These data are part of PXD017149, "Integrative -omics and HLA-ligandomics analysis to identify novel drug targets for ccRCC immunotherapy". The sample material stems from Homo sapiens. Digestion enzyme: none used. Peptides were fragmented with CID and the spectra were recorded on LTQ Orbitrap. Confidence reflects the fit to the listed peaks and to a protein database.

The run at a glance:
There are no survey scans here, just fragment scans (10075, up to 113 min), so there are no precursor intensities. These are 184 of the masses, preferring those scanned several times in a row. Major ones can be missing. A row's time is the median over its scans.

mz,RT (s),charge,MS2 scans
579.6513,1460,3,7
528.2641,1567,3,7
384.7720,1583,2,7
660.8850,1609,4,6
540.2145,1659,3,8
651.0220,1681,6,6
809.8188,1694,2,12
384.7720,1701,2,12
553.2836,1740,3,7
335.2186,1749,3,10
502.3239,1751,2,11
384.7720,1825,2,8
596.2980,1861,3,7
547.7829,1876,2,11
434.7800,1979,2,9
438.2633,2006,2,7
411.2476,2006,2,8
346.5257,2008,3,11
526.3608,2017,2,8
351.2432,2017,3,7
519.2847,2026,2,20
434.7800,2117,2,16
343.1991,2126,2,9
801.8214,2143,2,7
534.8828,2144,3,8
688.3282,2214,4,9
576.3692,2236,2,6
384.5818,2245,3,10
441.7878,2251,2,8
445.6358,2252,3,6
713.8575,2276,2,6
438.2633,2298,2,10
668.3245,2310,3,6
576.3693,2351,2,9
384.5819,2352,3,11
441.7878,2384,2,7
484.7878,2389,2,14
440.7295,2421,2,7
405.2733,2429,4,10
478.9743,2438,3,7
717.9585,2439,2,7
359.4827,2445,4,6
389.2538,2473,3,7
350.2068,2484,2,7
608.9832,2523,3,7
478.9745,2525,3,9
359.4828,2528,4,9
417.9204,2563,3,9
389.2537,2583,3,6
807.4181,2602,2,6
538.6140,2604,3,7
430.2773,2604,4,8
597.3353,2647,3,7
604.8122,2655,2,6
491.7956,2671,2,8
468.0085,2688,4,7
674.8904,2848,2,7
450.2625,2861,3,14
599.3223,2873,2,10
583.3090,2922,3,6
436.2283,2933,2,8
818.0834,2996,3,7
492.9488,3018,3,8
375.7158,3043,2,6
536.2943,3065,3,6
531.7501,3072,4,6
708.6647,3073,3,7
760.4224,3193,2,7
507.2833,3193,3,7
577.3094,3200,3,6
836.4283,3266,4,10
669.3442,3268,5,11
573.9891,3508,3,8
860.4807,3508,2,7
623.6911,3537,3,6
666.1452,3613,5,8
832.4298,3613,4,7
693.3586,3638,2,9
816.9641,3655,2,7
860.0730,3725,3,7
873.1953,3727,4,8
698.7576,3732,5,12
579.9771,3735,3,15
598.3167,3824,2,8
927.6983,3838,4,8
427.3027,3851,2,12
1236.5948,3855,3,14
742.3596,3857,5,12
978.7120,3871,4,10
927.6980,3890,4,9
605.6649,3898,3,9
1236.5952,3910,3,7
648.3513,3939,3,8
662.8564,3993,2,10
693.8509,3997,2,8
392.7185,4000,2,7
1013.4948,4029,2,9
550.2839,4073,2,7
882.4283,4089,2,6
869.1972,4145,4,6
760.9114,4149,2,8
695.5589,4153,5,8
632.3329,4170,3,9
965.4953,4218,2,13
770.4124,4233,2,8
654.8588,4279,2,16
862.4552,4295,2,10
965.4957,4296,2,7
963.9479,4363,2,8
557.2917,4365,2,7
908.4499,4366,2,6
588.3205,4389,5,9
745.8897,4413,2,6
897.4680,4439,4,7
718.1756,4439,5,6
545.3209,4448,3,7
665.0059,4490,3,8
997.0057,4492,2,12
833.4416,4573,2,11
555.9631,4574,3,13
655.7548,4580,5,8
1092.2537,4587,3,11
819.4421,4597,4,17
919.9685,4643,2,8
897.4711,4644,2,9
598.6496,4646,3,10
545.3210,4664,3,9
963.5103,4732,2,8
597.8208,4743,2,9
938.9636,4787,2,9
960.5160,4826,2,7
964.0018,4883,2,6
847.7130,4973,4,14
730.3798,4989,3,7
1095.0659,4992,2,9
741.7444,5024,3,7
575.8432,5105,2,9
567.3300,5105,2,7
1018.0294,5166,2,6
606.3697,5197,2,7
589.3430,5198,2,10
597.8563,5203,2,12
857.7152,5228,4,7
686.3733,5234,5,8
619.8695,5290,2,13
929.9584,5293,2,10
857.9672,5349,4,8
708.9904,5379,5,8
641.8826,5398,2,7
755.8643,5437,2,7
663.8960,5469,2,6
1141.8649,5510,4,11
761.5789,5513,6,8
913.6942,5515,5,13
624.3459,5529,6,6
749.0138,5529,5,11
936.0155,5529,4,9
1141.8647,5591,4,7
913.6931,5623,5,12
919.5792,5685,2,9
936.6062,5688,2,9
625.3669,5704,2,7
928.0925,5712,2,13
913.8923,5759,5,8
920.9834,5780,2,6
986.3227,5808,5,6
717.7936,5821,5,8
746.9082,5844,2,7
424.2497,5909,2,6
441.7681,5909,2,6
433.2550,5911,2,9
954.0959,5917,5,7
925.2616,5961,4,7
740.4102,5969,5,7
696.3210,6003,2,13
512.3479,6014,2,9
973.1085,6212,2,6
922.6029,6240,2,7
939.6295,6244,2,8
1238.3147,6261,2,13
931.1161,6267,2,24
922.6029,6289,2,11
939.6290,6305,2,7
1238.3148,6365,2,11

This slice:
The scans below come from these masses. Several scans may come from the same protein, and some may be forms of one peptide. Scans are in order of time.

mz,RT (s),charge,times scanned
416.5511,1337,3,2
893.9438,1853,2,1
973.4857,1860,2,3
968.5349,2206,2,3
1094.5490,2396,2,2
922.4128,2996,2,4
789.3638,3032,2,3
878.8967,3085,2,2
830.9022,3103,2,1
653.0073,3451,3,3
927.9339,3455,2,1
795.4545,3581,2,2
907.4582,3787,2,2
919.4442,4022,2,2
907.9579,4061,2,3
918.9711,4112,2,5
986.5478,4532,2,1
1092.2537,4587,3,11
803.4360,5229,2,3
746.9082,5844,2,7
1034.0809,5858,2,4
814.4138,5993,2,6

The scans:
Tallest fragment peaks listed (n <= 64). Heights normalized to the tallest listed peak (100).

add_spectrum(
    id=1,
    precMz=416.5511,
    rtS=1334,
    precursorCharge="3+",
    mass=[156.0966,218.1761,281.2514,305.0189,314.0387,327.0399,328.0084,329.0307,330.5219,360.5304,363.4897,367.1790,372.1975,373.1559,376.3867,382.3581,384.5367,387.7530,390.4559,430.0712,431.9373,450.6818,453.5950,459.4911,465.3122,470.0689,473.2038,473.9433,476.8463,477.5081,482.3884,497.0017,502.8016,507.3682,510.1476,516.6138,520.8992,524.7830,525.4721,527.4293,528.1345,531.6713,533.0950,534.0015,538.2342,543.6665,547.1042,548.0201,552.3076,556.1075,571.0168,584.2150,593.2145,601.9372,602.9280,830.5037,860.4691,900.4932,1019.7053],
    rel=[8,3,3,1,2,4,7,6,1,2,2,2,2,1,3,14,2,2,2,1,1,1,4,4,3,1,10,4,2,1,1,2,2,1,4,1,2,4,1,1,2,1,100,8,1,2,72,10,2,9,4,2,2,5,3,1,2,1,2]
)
Fragment ions: none
Putative peptide: no peptide assigned

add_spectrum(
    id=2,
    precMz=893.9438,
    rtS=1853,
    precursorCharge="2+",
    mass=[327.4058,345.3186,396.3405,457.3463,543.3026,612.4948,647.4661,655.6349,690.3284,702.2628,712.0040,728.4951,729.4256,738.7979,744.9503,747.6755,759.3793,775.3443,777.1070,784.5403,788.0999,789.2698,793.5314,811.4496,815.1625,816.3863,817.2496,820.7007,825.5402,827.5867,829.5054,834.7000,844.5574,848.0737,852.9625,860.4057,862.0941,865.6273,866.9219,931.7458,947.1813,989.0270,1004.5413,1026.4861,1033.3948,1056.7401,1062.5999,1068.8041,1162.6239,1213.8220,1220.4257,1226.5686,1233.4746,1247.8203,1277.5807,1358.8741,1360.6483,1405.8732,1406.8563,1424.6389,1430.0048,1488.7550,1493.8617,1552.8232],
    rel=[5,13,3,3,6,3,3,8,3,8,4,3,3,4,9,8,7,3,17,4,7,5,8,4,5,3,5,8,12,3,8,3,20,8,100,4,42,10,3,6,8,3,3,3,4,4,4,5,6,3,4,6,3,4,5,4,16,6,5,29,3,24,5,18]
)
Fragment ions: y5 at 543.3026 | y6 +M(ox) at 690.3284 | y9 +LSN at 1004.5413 | y13 at 1424.6389 | y14 +K at 1552.8232 | y12-H2O at 1277.5807 | y13-CH4SO at 1360.6483 | y14-CH4SO at 1488.7550 | y15-H2O++ at 816.3863 | b11-H2O at 1226.5686
Putative peptide: HPKEYGALSNM(ox)PVAKE [90%]
Protein: Glutamyl aminopeptidase (ENPEP, Q07075)

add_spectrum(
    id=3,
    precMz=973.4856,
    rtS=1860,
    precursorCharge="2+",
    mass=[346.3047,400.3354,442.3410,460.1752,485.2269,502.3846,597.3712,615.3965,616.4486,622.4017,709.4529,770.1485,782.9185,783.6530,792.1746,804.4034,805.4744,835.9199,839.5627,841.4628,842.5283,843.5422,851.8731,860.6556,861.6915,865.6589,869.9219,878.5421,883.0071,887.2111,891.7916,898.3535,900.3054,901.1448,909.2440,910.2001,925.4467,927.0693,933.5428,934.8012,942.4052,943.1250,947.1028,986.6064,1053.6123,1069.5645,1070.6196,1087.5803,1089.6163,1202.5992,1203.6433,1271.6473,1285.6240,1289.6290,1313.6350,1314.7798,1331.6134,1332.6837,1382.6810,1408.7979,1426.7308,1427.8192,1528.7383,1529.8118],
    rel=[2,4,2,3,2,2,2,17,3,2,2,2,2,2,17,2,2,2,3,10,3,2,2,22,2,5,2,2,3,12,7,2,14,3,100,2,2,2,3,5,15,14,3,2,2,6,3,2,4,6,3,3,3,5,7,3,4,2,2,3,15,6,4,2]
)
Fragment ions: y12 at 1289.6290 | y13 +H at 1426.7308 | b10 at 1202.5992 | b11 +E at 1331.6134 | y9-NH3 at 925.4467 | y12-H2O at 1271.6473 | y14-H2O++ at 782.9185 | b9-H2O at 1087.5803 | b11-H2O at 1313.6350 | b13-H2O at 1528.7383
Putative peptide: EPHRHSIFTPETNPRAG [90%]
Protein: Plasminogen (PLG, P00747)

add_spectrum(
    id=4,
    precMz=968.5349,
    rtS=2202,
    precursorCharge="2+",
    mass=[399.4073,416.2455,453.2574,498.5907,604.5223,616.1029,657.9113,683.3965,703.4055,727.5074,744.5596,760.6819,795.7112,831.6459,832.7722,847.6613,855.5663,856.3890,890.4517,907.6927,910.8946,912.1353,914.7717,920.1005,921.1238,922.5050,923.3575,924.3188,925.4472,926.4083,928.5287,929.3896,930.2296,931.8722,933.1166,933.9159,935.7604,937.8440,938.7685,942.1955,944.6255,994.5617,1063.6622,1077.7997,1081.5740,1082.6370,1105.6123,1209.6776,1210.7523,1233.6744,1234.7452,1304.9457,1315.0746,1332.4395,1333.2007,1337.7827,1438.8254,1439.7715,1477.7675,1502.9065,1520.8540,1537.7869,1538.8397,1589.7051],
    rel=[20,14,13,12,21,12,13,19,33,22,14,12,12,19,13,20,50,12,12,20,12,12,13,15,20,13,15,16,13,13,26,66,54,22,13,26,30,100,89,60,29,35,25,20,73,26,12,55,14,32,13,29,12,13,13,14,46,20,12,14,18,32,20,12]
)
Fragment ions: y7 at 703.4055 | y8++ +K at 416.2455 | y9 +Y at 994.5617 | y10 +S at 1081.5740 | y11 +K at 1209.6776 | y12 +Q at 1337.7827 | y13 +T at 1438.8254 | y14 +V at 1537.7869 | b9 at 1105.6123 | b10 +K at 1233.6744 | b13 +VST at 1520.8540 | b11-H2O++ at 657.9113 | b13-H2O at 1502.9065
Putative peptide: (ac)-SIRVTQKSYKVSTSGPR [90%]
Protein: Keratin, type II cytoskeletal 8 (KRT8, P05787) (or a close relative)

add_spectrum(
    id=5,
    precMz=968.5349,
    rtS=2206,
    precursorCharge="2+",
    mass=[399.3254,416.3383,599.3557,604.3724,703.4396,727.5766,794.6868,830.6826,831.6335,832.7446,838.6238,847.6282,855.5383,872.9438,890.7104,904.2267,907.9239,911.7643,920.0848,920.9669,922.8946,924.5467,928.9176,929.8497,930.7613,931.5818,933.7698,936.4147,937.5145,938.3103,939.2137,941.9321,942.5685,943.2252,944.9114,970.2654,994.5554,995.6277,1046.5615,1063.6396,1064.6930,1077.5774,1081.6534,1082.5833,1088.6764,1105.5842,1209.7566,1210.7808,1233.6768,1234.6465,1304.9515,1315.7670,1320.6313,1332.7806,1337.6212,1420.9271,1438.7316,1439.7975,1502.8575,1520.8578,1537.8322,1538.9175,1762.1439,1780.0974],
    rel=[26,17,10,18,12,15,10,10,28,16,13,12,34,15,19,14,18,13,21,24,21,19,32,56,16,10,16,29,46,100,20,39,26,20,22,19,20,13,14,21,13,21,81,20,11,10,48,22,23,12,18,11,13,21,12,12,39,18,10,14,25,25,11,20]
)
Same precursor as scan 4 and at about the same time. Recurring here: that scan's b10, b13 and y9.
Fragment ions: y9 at 994.5554 | y13 at 1438.7316 | y14 +V at 1537.8322 | b5 at 599.3557 | b7 +QK at 855.5383 | b8 +S at 942.5685 | b9 +Y at 1105.5842 | b10 +K at 1233.6768 | b11 +V at 1332.7806 | b13 +ST at 1520.8578 | b8-H2O at 924.5467 | b11-NH3 at 1315.7670 | b13-H2O at 1502.8575 | b16-NH3++ at 872.9438
Putative peptide: (ac)-SIRVTQKSYKVSTSGPR [99%]
Protein: Keratin, type II cytoskeletal 8 (KRT8, P05787) (or a close relative)

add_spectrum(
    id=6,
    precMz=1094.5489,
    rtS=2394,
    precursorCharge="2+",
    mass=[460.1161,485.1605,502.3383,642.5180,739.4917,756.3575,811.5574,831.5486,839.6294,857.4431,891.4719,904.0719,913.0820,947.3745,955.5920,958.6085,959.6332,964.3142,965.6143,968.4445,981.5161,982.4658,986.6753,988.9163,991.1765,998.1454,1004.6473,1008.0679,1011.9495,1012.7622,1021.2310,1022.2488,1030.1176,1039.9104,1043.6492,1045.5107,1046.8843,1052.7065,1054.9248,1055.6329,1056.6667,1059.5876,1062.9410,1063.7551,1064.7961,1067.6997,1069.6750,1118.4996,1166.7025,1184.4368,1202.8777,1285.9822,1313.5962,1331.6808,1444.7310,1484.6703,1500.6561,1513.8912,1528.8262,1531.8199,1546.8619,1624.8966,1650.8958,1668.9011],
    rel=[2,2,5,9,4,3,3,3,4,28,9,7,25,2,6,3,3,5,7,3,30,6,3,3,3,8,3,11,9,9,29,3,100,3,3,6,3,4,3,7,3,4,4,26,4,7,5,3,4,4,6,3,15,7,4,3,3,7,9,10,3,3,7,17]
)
Fragment ions: y13 at 1444.7310 | y14 +S at 1531.8199 | y15 +H at 1668.9011 | y17++ +HR at 981.5161 | b7 at 857.4431 | b11 at 1331.6808 | y9-H2O at 968.4445 | y15-H2O at 1650.8958 | b11-H2O at 1313.5962 | b15-H2O++ at 891.4719
Putative peptide: EPHRHSIFTPETNPRAGLE [90%]
Protein: Plasminogen (PLG, P00747)

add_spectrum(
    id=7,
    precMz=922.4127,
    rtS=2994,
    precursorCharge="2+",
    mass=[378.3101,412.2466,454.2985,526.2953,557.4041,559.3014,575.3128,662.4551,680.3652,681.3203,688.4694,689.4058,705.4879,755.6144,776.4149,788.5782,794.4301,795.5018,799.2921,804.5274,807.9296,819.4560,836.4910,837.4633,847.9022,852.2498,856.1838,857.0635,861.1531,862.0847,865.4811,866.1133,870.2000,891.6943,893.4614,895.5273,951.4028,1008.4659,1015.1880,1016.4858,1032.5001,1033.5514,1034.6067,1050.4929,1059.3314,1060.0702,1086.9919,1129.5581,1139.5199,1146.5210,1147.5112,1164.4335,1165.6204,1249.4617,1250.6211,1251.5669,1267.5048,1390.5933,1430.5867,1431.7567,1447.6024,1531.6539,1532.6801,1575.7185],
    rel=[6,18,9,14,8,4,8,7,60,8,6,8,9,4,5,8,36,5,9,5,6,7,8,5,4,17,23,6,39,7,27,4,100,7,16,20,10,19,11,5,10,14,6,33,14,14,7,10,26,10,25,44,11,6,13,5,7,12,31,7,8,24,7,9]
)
Fragment ions: y8 at 893.4614 | y9 +D at 1008.4659 | y10 +M at 1139.5199 | y12 +YQ at 1430.5867 | y13 +T at 1531.6539 | b8 at 951.4028 | b9 +V at 1050.4929 | b12 +NPE at 1390.5933 | b13 +G at 1447.6024 | b14 +K at 1575.7185 | b10-H2O at 1146.5210 | b10-NH3 at 1147.5112 | y13 M+1 at 1532.6801
Putative peptide: NPTTYQMDVNPEGKYS [99%]
Protein: Epidermal growth factor receptor (EGFR, P00533)

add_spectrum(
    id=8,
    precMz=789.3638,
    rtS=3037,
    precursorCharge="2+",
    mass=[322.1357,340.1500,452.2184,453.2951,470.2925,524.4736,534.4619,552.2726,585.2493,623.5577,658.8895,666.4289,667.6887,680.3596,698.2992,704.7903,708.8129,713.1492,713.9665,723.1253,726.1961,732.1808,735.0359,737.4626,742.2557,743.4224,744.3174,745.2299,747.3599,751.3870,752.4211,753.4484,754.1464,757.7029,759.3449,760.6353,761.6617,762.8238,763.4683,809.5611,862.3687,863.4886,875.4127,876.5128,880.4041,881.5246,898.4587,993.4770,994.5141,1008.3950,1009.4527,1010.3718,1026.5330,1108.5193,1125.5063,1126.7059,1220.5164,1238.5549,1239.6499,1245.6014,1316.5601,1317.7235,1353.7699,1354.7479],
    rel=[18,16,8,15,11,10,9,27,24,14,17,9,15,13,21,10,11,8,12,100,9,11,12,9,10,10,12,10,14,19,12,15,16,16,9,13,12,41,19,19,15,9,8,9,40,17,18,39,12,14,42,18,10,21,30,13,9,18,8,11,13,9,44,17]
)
Fragment ions: y5 at 585.2493 | y6 +I at 698.2992 | y10 at 1125.5063 | y11 +L at 1238.5549 | b5 at 552.2726 | b6 +Q at 680.3596 | b8 +EA at 880.4041 | b9 +I at 993.4770 | b10 +D at 1108.5193 | b11 +H at 1245.6014 | b12 +A at 1316.5601 | y9-H2O at 1008.3950 | y9-NH3 at 1009.4527 | b8-H2O at 862.3687
Putative peptide: SHDLVQEAIDHAQD [98%]
Protein: Laminin subunit alpha-4 (LAMA4, Q16363)

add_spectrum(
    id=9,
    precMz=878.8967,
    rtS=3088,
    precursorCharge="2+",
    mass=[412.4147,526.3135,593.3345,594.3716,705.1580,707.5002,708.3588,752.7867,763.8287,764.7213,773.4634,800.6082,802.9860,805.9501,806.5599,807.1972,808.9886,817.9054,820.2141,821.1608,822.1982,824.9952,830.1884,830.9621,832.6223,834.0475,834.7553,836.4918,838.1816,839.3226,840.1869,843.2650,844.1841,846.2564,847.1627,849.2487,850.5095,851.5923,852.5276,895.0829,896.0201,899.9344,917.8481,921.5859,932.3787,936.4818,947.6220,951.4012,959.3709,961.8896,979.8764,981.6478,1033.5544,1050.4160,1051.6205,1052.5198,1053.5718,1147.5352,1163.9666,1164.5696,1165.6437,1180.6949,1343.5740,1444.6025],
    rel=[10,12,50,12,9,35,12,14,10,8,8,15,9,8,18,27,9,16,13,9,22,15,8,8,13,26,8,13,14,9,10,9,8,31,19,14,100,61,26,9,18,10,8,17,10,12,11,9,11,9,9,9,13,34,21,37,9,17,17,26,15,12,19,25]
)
Compared with scan 7, the neutral mass is about 87.03 Da lighter. Shared peaks include scan 7's b8. Shifted by that mass: scan 7's y12 to 1343.5740 (y11 here), y13 to 1444.6025 (y12 here).
Fragment ions: y11 at 1343.5740 | y12 +T at 1444.6025 | b8 at 951.4012 | b9 +V at 1050.4160
Putative peptide: NPTTYQMDVNPEGKY [90%]
Protein: Epidermal growth factor receptor (EGFR, P00533)

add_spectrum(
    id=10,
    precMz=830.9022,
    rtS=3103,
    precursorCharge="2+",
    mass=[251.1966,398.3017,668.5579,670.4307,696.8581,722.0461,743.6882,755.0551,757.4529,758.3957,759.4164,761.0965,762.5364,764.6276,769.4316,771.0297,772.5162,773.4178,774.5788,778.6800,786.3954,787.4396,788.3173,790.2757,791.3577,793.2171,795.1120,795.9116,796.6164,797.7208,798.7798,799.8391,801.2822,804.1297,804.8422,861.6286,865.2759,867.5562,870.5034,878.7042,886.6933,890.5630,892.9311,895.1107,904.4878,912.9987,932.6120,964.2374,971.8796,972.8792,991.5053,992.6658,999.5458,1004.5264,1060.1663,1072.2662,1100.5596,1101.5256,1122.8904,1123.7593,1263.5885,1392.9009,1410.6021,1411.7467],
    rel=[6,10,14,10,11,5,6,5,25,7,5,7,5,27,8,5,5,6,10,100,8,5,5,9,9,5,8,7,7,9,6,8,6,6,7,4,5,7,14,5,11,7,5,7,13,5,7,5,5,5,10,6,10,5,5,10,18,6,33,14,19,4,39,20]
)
Fragment ions: y10 at 1100.5596 | y11 +Y at 1263.5885 | y12 +F at 1410.6021 | b6 at 791.3577 | b7 +L at 904.4878 | b8 +S at 991.5053 | b12++ at 696.8581
Putative peptide: LHFYTELSSTRGYS [90%]
Protein: C-reactive protein (CRP, P02741)

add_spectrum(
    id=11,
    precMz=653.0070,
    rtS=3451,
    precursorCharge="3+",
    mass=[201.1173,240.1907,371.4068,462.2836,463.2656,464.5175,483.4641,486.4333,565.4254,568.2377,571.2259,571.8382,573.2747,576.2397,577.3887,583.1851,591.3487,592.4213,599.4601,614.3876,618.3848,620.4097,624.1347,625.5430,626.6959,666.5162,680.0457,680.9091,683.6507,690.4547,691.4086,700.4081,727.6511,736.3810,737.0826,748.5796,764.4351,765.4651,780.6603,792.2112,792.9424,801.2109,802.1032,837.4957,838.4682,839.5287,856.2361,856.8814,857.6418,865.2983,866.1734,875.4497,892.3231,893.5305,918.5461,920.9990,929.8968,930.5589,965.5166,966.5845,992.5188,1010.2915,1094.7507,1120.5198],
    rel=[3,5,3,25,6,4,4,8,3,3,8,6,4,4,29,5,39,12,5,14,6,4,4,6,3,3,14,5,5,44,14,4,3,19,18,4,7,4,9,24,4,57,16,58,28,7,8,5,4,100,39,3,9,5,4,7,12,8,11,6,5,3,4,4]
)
Fragment ions: none
Putative peptide: no peptide assigned

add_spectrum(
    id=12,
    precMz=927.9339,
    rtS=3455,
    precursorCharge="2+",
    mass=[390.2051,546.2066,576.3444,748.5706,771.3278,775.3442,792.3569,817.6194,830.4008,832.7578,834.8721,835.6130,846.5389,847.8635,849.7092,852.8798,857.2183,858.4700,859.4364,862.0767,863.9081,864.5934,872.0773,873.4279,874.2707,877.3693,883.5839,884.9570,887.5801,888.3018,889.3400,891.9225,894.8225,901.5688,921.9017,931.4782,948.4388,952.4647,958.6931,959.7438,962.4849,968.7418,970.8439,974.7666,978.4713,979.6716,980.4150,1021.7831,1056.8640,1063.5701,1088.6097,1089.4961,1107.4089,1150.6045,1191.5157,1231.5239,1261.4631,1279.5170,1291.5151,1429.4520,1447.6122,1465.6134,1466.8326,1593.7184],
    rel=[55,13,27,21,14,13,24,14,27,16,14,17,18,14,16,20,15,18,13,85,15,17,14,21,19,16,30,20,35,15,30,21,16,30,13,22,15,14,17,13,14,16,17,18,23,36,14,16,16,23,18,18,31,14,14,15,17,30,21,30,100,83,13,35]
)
Fragment ions: y3 +KEN at 390.2051 | y7 at 792.3569 | y10 +EAD at 1107.4089 | y12 +AI at 1291.5151 | y15++ +ITY at 834.8721 | b9 at 948.4388 | b12 +DSE at 1279.5170 | b14 +SV at 1465.6134 | b15 +K at 1593.7184 | y7-NH3 at 775.3442 | y8-H2O at 889.3400 | b8-H2O at 859.4364 | b14-H2O at 1447.6122 | b16-H2O++ at 852.8798
Putative peptide: ADITYAIEADSESVKEN [90%]
Protein: Protocadherin Fat 1 (FAT1, Q14517)

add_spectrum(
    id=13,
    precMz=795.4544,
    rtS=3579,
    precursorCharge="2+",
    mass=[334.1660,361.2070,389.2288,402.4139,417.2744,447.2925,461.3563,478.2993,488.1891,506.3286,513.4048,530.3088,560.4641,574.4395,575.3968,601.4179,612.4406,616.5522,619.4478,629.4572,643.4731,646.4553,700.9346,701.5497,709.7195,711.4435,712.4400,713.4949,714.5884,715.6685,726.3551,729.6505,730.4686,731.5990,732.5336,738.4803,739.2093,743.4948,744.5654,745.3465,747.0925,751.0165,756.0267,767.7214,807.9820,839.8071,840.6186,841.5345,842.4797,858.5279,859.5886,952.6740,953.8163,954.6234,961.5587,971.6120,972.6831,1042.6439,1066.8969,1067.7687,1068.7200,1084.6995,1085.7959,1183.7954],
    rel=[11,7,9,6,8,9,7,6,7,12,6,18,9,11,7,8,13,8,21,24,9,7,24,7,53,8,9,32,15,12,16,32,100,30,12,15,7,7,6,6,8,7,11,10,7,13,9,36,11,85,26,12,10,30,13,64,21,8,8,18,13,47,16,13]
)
Fragment ions: y4 at 530.3088 | y7 +KTV at 858.5279 | y8 +L at 971.6120 | y9 +I at 1084.6995 | y10 +V at 1183.7954 | b9 at 961.5587 | y12-NH3++ at 700.9346 | b8-H2O at 842.4797
Putative peptide: GDAYVILKTVQLRN [90%]
Protein: Gelsolin (GSN, P06396)

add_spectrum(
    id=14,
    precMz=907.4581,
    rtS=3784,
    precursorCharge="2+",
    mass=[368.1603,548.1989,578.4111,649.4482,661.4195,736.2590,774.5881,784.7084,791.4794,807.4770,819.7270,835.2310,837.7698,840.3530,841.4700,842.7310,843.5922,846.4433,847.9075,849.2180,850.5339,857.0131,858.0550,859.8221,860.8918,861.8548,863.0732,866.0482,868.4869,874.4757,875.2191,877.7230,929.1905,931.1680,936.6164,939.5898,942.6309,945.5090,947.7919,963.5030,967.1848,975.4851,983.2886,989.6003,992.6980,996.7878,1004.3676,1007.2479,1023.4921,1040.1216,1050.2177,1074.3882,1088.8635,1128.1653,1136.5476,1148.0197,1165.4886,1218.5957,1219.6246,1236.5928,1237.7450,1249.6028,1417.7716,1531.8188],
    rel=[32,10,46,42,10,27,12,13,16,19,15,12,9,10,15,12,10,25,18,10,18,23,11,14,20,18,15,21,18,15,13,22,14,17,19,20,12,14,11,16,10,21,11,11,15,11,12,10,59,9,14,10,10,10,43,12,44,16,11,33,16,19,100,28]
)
Fragment ions: y3 +PHD at 368.1603 | y10 at 1023.4921 | y11 +L at 1136.5476 | y12 +I at 1249.6028 | y14 +PA at 1417.7716 | y15 +N at 1531.8188 | b8 at 791.4794 | b13 at 1236.5928 | y17-H2O++ at 841.4700 | b13-H2O at 1218.5957 | b13-NH3 at 1219.6246
Putative peptide: NPANPAILSEASAPIPHD [90%]
Protein: Syntenin-1 (SDCBP, O00560)

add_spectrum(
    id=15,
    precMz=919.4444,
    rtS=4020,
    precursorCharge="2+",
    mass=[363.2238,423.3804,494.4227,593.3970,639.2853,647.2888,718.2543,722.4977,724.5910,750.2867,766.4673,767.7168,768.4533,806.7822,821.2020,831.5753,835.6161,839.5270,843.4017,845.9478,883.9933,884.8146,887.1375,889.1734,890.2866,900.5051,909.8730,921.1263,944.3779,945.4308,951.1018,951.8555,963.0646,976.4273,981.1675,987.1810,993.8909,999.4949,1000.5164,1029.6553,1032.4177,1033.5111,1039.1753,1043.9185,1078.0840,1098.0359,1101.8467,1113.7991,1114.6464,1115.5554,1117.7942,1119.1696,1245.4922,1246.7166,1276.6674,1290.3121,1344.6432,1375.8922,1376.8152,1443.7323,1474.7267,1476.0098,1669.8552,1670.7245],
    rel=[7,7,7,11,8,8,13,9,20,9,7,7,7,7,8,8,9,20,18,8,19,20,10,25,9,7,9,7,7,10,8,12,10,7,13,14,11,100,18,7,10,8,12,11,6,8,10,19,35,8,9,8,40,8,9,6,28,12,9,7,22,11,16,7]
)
Fragment ions: y5 at 647.2888 | y9 at 999.4949 | y12 +VMD at 1344.6432 | y13 +V at 1443.7323 | y15 +PE at 1669.8552
Putative peptide: APPEVVMDPALAAQYEH [90%]
Protein: GTP-binding nuclear protein Ran (RAN, P62826)

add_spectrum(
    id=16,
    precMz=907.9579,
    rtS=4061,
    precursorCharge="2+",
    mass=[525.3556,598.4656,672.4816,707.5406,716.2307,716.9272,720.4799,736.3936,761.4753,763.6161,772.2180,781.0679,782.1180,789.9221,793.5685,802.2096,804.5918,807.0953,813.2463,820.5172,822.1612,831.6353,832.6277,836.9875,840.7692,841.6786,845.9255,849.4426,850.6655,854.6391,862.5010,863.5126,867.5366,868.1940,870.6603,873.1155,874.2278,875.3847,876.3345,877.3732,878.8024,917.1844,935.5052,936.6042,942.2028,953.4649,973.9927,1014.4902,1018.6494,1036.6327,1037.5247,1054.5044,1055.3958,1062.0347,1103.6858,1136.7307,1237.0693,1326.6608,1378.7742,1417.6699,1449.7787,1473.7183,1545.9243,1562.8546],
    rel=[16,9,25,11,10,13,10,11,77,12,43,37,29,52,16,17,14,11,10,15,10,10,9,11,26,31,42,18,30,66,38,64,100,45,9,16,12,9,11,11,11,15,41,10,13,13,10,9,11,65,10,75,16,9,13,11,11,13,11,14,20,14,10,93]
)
Fragment ions: y14 at 1562.8546 | b8 at 953.4649 | b9 +T at 1054.5044 | b12 +PNL at 1378.7742 | b13 +A at 1449.7787 | b14++ +E at 789.9221 | b8-H2O at 935.5052 | b9-NH3 at 1037.5247
Putative peptide: DHPTFNKITPNLAEFA [90%]
Protein: Alpha-1-antitrypsin (SERPINA1, P01009)

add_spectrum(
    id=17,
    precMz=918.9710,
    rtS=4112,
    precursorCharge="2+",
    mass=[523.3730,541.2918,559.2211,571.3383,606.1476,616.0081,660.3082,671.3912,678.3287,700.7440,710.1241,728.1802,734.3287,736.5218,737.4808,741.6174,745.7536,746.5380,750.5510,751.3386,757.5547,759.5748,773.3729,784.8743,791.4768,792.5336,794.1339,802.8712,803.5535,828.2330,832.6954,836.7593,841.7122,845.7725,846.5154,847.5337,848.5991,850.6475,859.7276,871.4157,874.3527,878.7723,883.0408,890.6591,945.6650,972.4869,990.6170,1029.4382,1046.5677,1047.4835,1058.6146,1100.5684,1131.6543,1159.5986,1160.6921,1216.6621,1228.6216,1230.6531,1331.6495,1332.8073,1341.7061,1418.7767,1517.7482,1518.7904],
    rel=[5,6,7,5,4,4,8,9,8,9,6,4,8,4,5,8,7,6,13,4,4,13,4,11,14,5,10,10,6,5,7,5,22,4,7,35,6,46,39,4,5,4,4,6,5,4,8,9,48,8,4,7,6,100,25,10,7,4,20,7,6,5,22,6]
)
Fragment ions: y7 at 678.3287 | b6 at 734.3287 | b9 +LAQ at 1046.5677 | b10 +I at 1159.5986 | b11 +G at 1216.6621 | b12 +D at 1331.6495 | b14 +SV at 1517.7482 | b15++ +S at 802.8712 | y7-H2O at 660.3082 | y8-H2O at 773.3729 | y10-H2O at 972.4869
Putative peptide: TPESRYLAQIGDSVSLT [90%]
Protein: Vascular cell adhesion protein 1 (VCAM1, P19320)

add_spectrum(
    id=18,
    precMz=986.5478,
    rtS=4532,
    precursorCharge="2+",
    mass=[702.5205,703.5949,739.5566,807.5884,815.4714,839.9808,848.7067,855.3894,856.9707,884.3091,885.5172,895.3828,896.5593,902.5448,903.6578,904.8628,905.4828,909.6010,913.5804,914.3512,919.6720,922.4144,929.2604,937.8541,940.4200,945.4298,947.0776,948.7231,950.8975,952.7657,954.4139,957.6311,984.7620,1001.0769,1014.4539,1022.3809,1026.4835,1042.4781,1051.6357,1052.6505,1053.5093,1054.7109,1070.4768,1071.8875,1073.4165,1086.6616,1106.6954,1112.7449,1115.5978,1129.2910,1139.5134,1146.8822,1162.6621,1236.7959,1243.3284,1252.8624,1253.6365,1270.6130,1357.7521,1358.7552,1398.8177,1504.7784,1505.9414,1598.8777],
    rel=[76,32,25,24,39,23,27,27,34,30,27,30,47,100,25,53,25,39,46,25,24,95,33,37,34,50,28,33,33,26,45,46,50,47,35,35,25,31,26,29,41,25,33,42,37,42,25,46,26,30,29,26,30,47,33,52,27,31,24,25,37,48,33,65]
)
Fragment ions: y7 at 815.4714 | y8 +S at 902.5448 | y12 at 1357.7521 | y13 +F at 1504.7784 | b13 at 1398.8177 | b15 +SL at 1598.8777 | b16++ +N at 856.9707 | y8-NH3 at 885.5172 | b10-NH3 at 1053.5093 | b12-NH3 at 1253.6365 | y12 M+1 at 1358.7552
Putative peptide: LPASVFNNQVSLKSLNLQ [75%]
Protein: Toll-like receptor 3 (TLR3, O15455), if the peptide is right

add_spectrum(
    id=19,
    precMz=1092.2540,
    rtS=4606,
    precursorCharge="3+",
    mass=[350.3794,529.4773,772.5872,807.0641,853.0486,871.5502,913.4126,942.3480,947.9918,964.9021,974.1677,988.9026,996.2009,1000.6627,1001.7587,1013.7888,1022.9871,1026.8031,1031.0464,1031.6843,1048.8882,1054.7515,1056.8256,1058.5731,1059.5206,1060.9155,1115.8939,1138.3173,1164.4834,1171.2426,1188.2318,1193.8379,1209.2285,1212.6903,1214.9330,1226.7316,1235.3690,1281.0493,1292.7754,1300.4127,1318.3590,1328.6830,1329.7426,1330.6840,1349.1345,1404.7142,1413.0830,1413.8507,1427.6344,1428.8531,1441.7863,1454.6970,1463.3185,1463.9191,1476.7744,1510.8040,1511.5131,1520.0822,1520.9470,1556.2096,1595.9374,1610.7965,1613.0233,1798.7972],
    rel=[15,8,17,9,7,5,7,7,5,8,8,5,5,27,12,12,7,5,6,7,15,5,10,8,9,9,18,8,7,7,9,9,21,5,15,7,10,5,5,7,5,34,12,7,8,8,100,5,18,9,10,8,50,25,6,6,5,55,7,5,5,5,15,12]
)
Fragment ions: none
Putative peptide: no peptide assigned

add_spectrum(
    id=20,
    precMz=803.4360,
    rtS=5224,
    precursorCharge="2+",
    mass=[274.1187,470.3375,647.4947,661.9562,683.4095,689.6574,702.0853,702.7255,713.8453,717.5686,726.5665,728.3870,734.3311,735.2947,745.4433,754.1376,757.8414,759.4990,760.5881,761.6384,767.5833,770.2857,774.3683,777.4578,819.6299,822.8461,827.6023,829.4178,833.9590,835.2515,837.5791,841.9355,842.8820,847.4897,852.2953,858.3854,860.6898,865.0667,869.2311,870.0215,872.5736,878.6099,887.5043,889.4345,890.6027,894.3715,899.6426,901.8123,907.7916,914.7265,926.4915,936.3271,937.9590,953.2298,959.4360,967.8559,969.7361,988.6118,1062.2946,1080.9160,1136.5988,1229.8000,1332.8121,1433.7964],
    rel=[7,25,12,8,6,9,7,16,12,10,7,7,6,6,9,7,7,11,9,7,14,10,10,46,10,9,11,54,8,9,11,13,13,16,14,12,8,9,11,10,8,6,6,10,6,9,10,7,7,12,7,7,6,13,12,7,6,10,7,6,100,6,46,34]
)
Fragment ions: y8 at 777.4578 | b7 at 829.4178 | b8 +P at 926.4915 | b10 +PL at 1136.5988 | b13 +PVT at 1433.7964
Putative peptide: (pyro)-QGLYDRLPPLPVTPG [90%]
Protein: Synaptic vesicle membrane protein VAT-1 homolog (VAT1, Q99536)

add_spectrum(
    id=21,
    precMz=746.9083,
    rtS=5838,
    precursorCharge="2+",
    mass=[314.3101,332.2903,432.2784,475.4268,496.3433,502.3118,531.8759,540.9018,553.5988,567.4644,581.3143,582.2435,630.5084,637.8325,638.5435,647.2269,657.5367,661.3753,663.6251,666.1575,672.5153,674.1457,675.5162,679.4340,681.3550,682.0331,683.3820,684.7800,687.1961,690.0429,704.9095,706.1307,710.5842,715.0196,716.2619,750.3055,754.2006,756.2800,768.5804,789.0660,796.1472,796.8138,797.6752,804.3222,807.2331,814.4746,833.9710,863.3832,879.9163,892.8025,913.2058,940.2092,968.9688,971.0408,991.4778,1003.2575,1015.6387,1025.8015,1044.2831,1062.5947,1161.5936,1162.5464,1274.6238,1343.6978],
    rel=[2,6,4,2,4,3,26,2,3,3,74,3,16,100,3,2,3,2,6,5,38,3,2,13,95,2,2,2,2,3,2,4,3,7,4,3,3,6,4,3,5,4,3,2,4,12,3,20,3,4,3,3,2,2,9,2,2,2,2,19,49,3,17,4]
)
Fragment ions: y5 at 502.3118 | y8 +AIQ at 814.4746 | b9 at 991.4778 | b11 +AV at 1161.5936 | b13-H2O at 1343.6978
Putative peptide: TPAM(ox)YVAIQAVLSL [60%]
Protein: Actin, cytoplasmic 2 (ACTG1, P63261) (or a close relative), if the peptide is right

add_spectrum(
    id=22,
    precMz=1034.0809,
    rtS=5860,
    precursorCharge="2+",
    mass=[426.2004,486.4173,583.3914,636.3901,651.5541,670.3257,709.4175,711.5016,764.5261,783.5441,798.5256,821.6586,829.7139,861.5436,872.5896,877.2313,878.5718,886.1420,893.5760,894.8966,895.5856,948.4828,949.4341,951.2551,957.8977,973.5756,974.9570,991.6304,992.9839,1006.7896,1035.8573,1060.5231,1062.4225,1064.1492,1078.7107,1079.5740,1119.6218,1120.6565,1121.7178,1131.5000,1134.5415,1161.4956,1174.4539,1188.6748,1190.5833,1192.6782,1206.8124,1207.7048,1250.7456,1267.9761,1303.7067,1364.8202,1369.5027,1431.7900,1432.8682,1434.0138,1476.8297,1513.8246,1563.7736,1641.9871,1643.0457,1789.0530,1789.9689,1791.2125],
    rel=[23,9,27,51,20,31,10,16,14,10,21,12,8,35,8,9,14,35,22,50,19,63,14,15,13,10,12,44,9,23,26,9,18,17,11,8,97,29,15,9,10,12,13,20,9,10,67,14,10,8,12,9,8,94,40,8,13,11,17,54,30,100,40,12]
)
Fragment ions: y3 +FPY at 426.2004 | y8 at 948.4828 | y11 +ELL at 1303.7067 | b14 at 1431.7900 | b16 +PL at 1641.9871 | b17 +F at 1789.0530 | b12-H2O at 1188.6748
Putative peptide: KPSPLGALELLSPQPLFPY [45%]
Protein: Secreted and transmembrane protein 1 (SECTM1, Q8WVN6), if the peptide is right

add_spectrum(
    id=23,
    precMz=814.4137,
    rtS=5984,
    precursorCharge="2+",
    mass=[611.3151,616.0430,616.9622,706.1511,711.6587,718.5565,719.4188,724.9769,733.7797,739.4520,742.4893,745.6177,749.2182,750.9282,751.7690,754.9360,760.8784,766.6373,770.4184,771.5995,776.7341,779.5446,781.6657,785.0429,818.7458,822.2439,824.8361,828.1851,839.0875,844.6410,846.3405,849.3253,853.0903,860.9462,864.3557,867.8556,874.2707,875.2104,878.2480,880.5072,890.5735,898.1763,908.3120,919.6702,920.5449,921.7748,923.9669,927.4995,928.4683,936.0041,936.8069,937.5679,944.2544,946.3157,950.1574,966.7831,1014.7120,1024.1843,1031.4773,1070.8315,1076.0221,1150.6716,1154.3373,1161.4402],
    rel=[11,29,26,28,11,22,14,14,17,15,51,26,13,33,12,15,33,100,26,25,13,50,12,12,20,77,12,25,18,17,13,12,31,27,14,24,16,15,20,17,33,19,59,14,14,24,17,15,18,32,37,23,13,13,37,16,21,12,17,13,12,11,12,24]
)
Fragment ions: none
Putative peptide: no confident match

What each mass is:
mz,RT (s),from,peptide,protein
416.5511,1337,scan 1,unknown,-
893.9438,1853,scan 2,HPKEYGALSNM(ox)PVAKE,ENPEP
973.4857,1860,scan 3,EPHRHSIFTPETNPRAG,PLG
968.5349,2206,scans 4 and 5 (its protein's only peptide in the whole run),(ac)-SIRVTQKSYKVSTSGPR,KRT8 (or a close relative) (rests on one peptide)
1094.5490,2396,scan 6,EPHRHSIFTPETNPRAGLE,PLG
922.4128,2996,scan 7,NPTTYQMDVNPEGKYS,EGFR
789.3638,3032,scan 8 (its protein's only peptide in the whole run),SHDLVQEAIDHAQD,LAMA4 (rests on one peptide)
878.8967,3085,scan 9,NPTTYQMDVNPEGKY,EGFR
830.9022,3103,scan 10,LHFYTELSSTRGYS,CRP
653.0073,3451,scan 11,unknown,-
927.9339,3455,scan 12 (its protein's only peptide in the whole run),ADITYAIEADSESVKEN,FAT1 (rests on one peptide)
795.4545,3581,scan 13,GDAYVILKTVQLRN,GSN
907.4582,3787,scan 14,NPANPAILSEASAPIPHD,SDCBP
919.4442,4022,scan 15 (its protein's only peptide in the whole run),APPEVVMDPALAAQYEH,RAN (rests on one peptide)
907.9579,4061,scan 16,DHPTFNKITPNLAEFA,SERPINA1
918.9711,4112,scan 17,TPESRYLAQIGDSVSLT,VCAM1
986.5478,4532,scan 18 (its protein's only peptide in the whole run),LPASVFNNQVSLKSLNLQ (uncertain),"TLR3, if the peptide is right (rests on one peptide)"
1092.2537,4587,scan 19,unknown,-
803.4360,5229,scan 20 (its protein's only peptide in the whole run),(pyro)-QGLYDRLPPLPVTPG,VAT1 (rests on one peptide)
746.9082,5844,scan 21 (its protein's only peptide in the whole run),TPAM(ox)YVAIQAVLSL (uncertain),"ACTG1 (or a close relative), if the peptide is right (rests on one peptide)"
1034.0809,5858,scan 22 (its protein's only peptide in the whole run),KPSPLGALELLSPQPLFPY (only a guess),"SECTM1, if the peptide is right (rests on one peptide)"
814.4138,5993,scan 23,unknown,-

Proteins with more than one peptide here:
- Scans 3 and 6: 2 peptides of Plasminogen (PLG, P00747). These scans cover residues 509-527 of its 810 residues.
- Scans 7 and 9: 2 peptides of Epidermal growth factor receptor (EGFR, P00533). These scans cover residues 271-286 of its 1210 residues.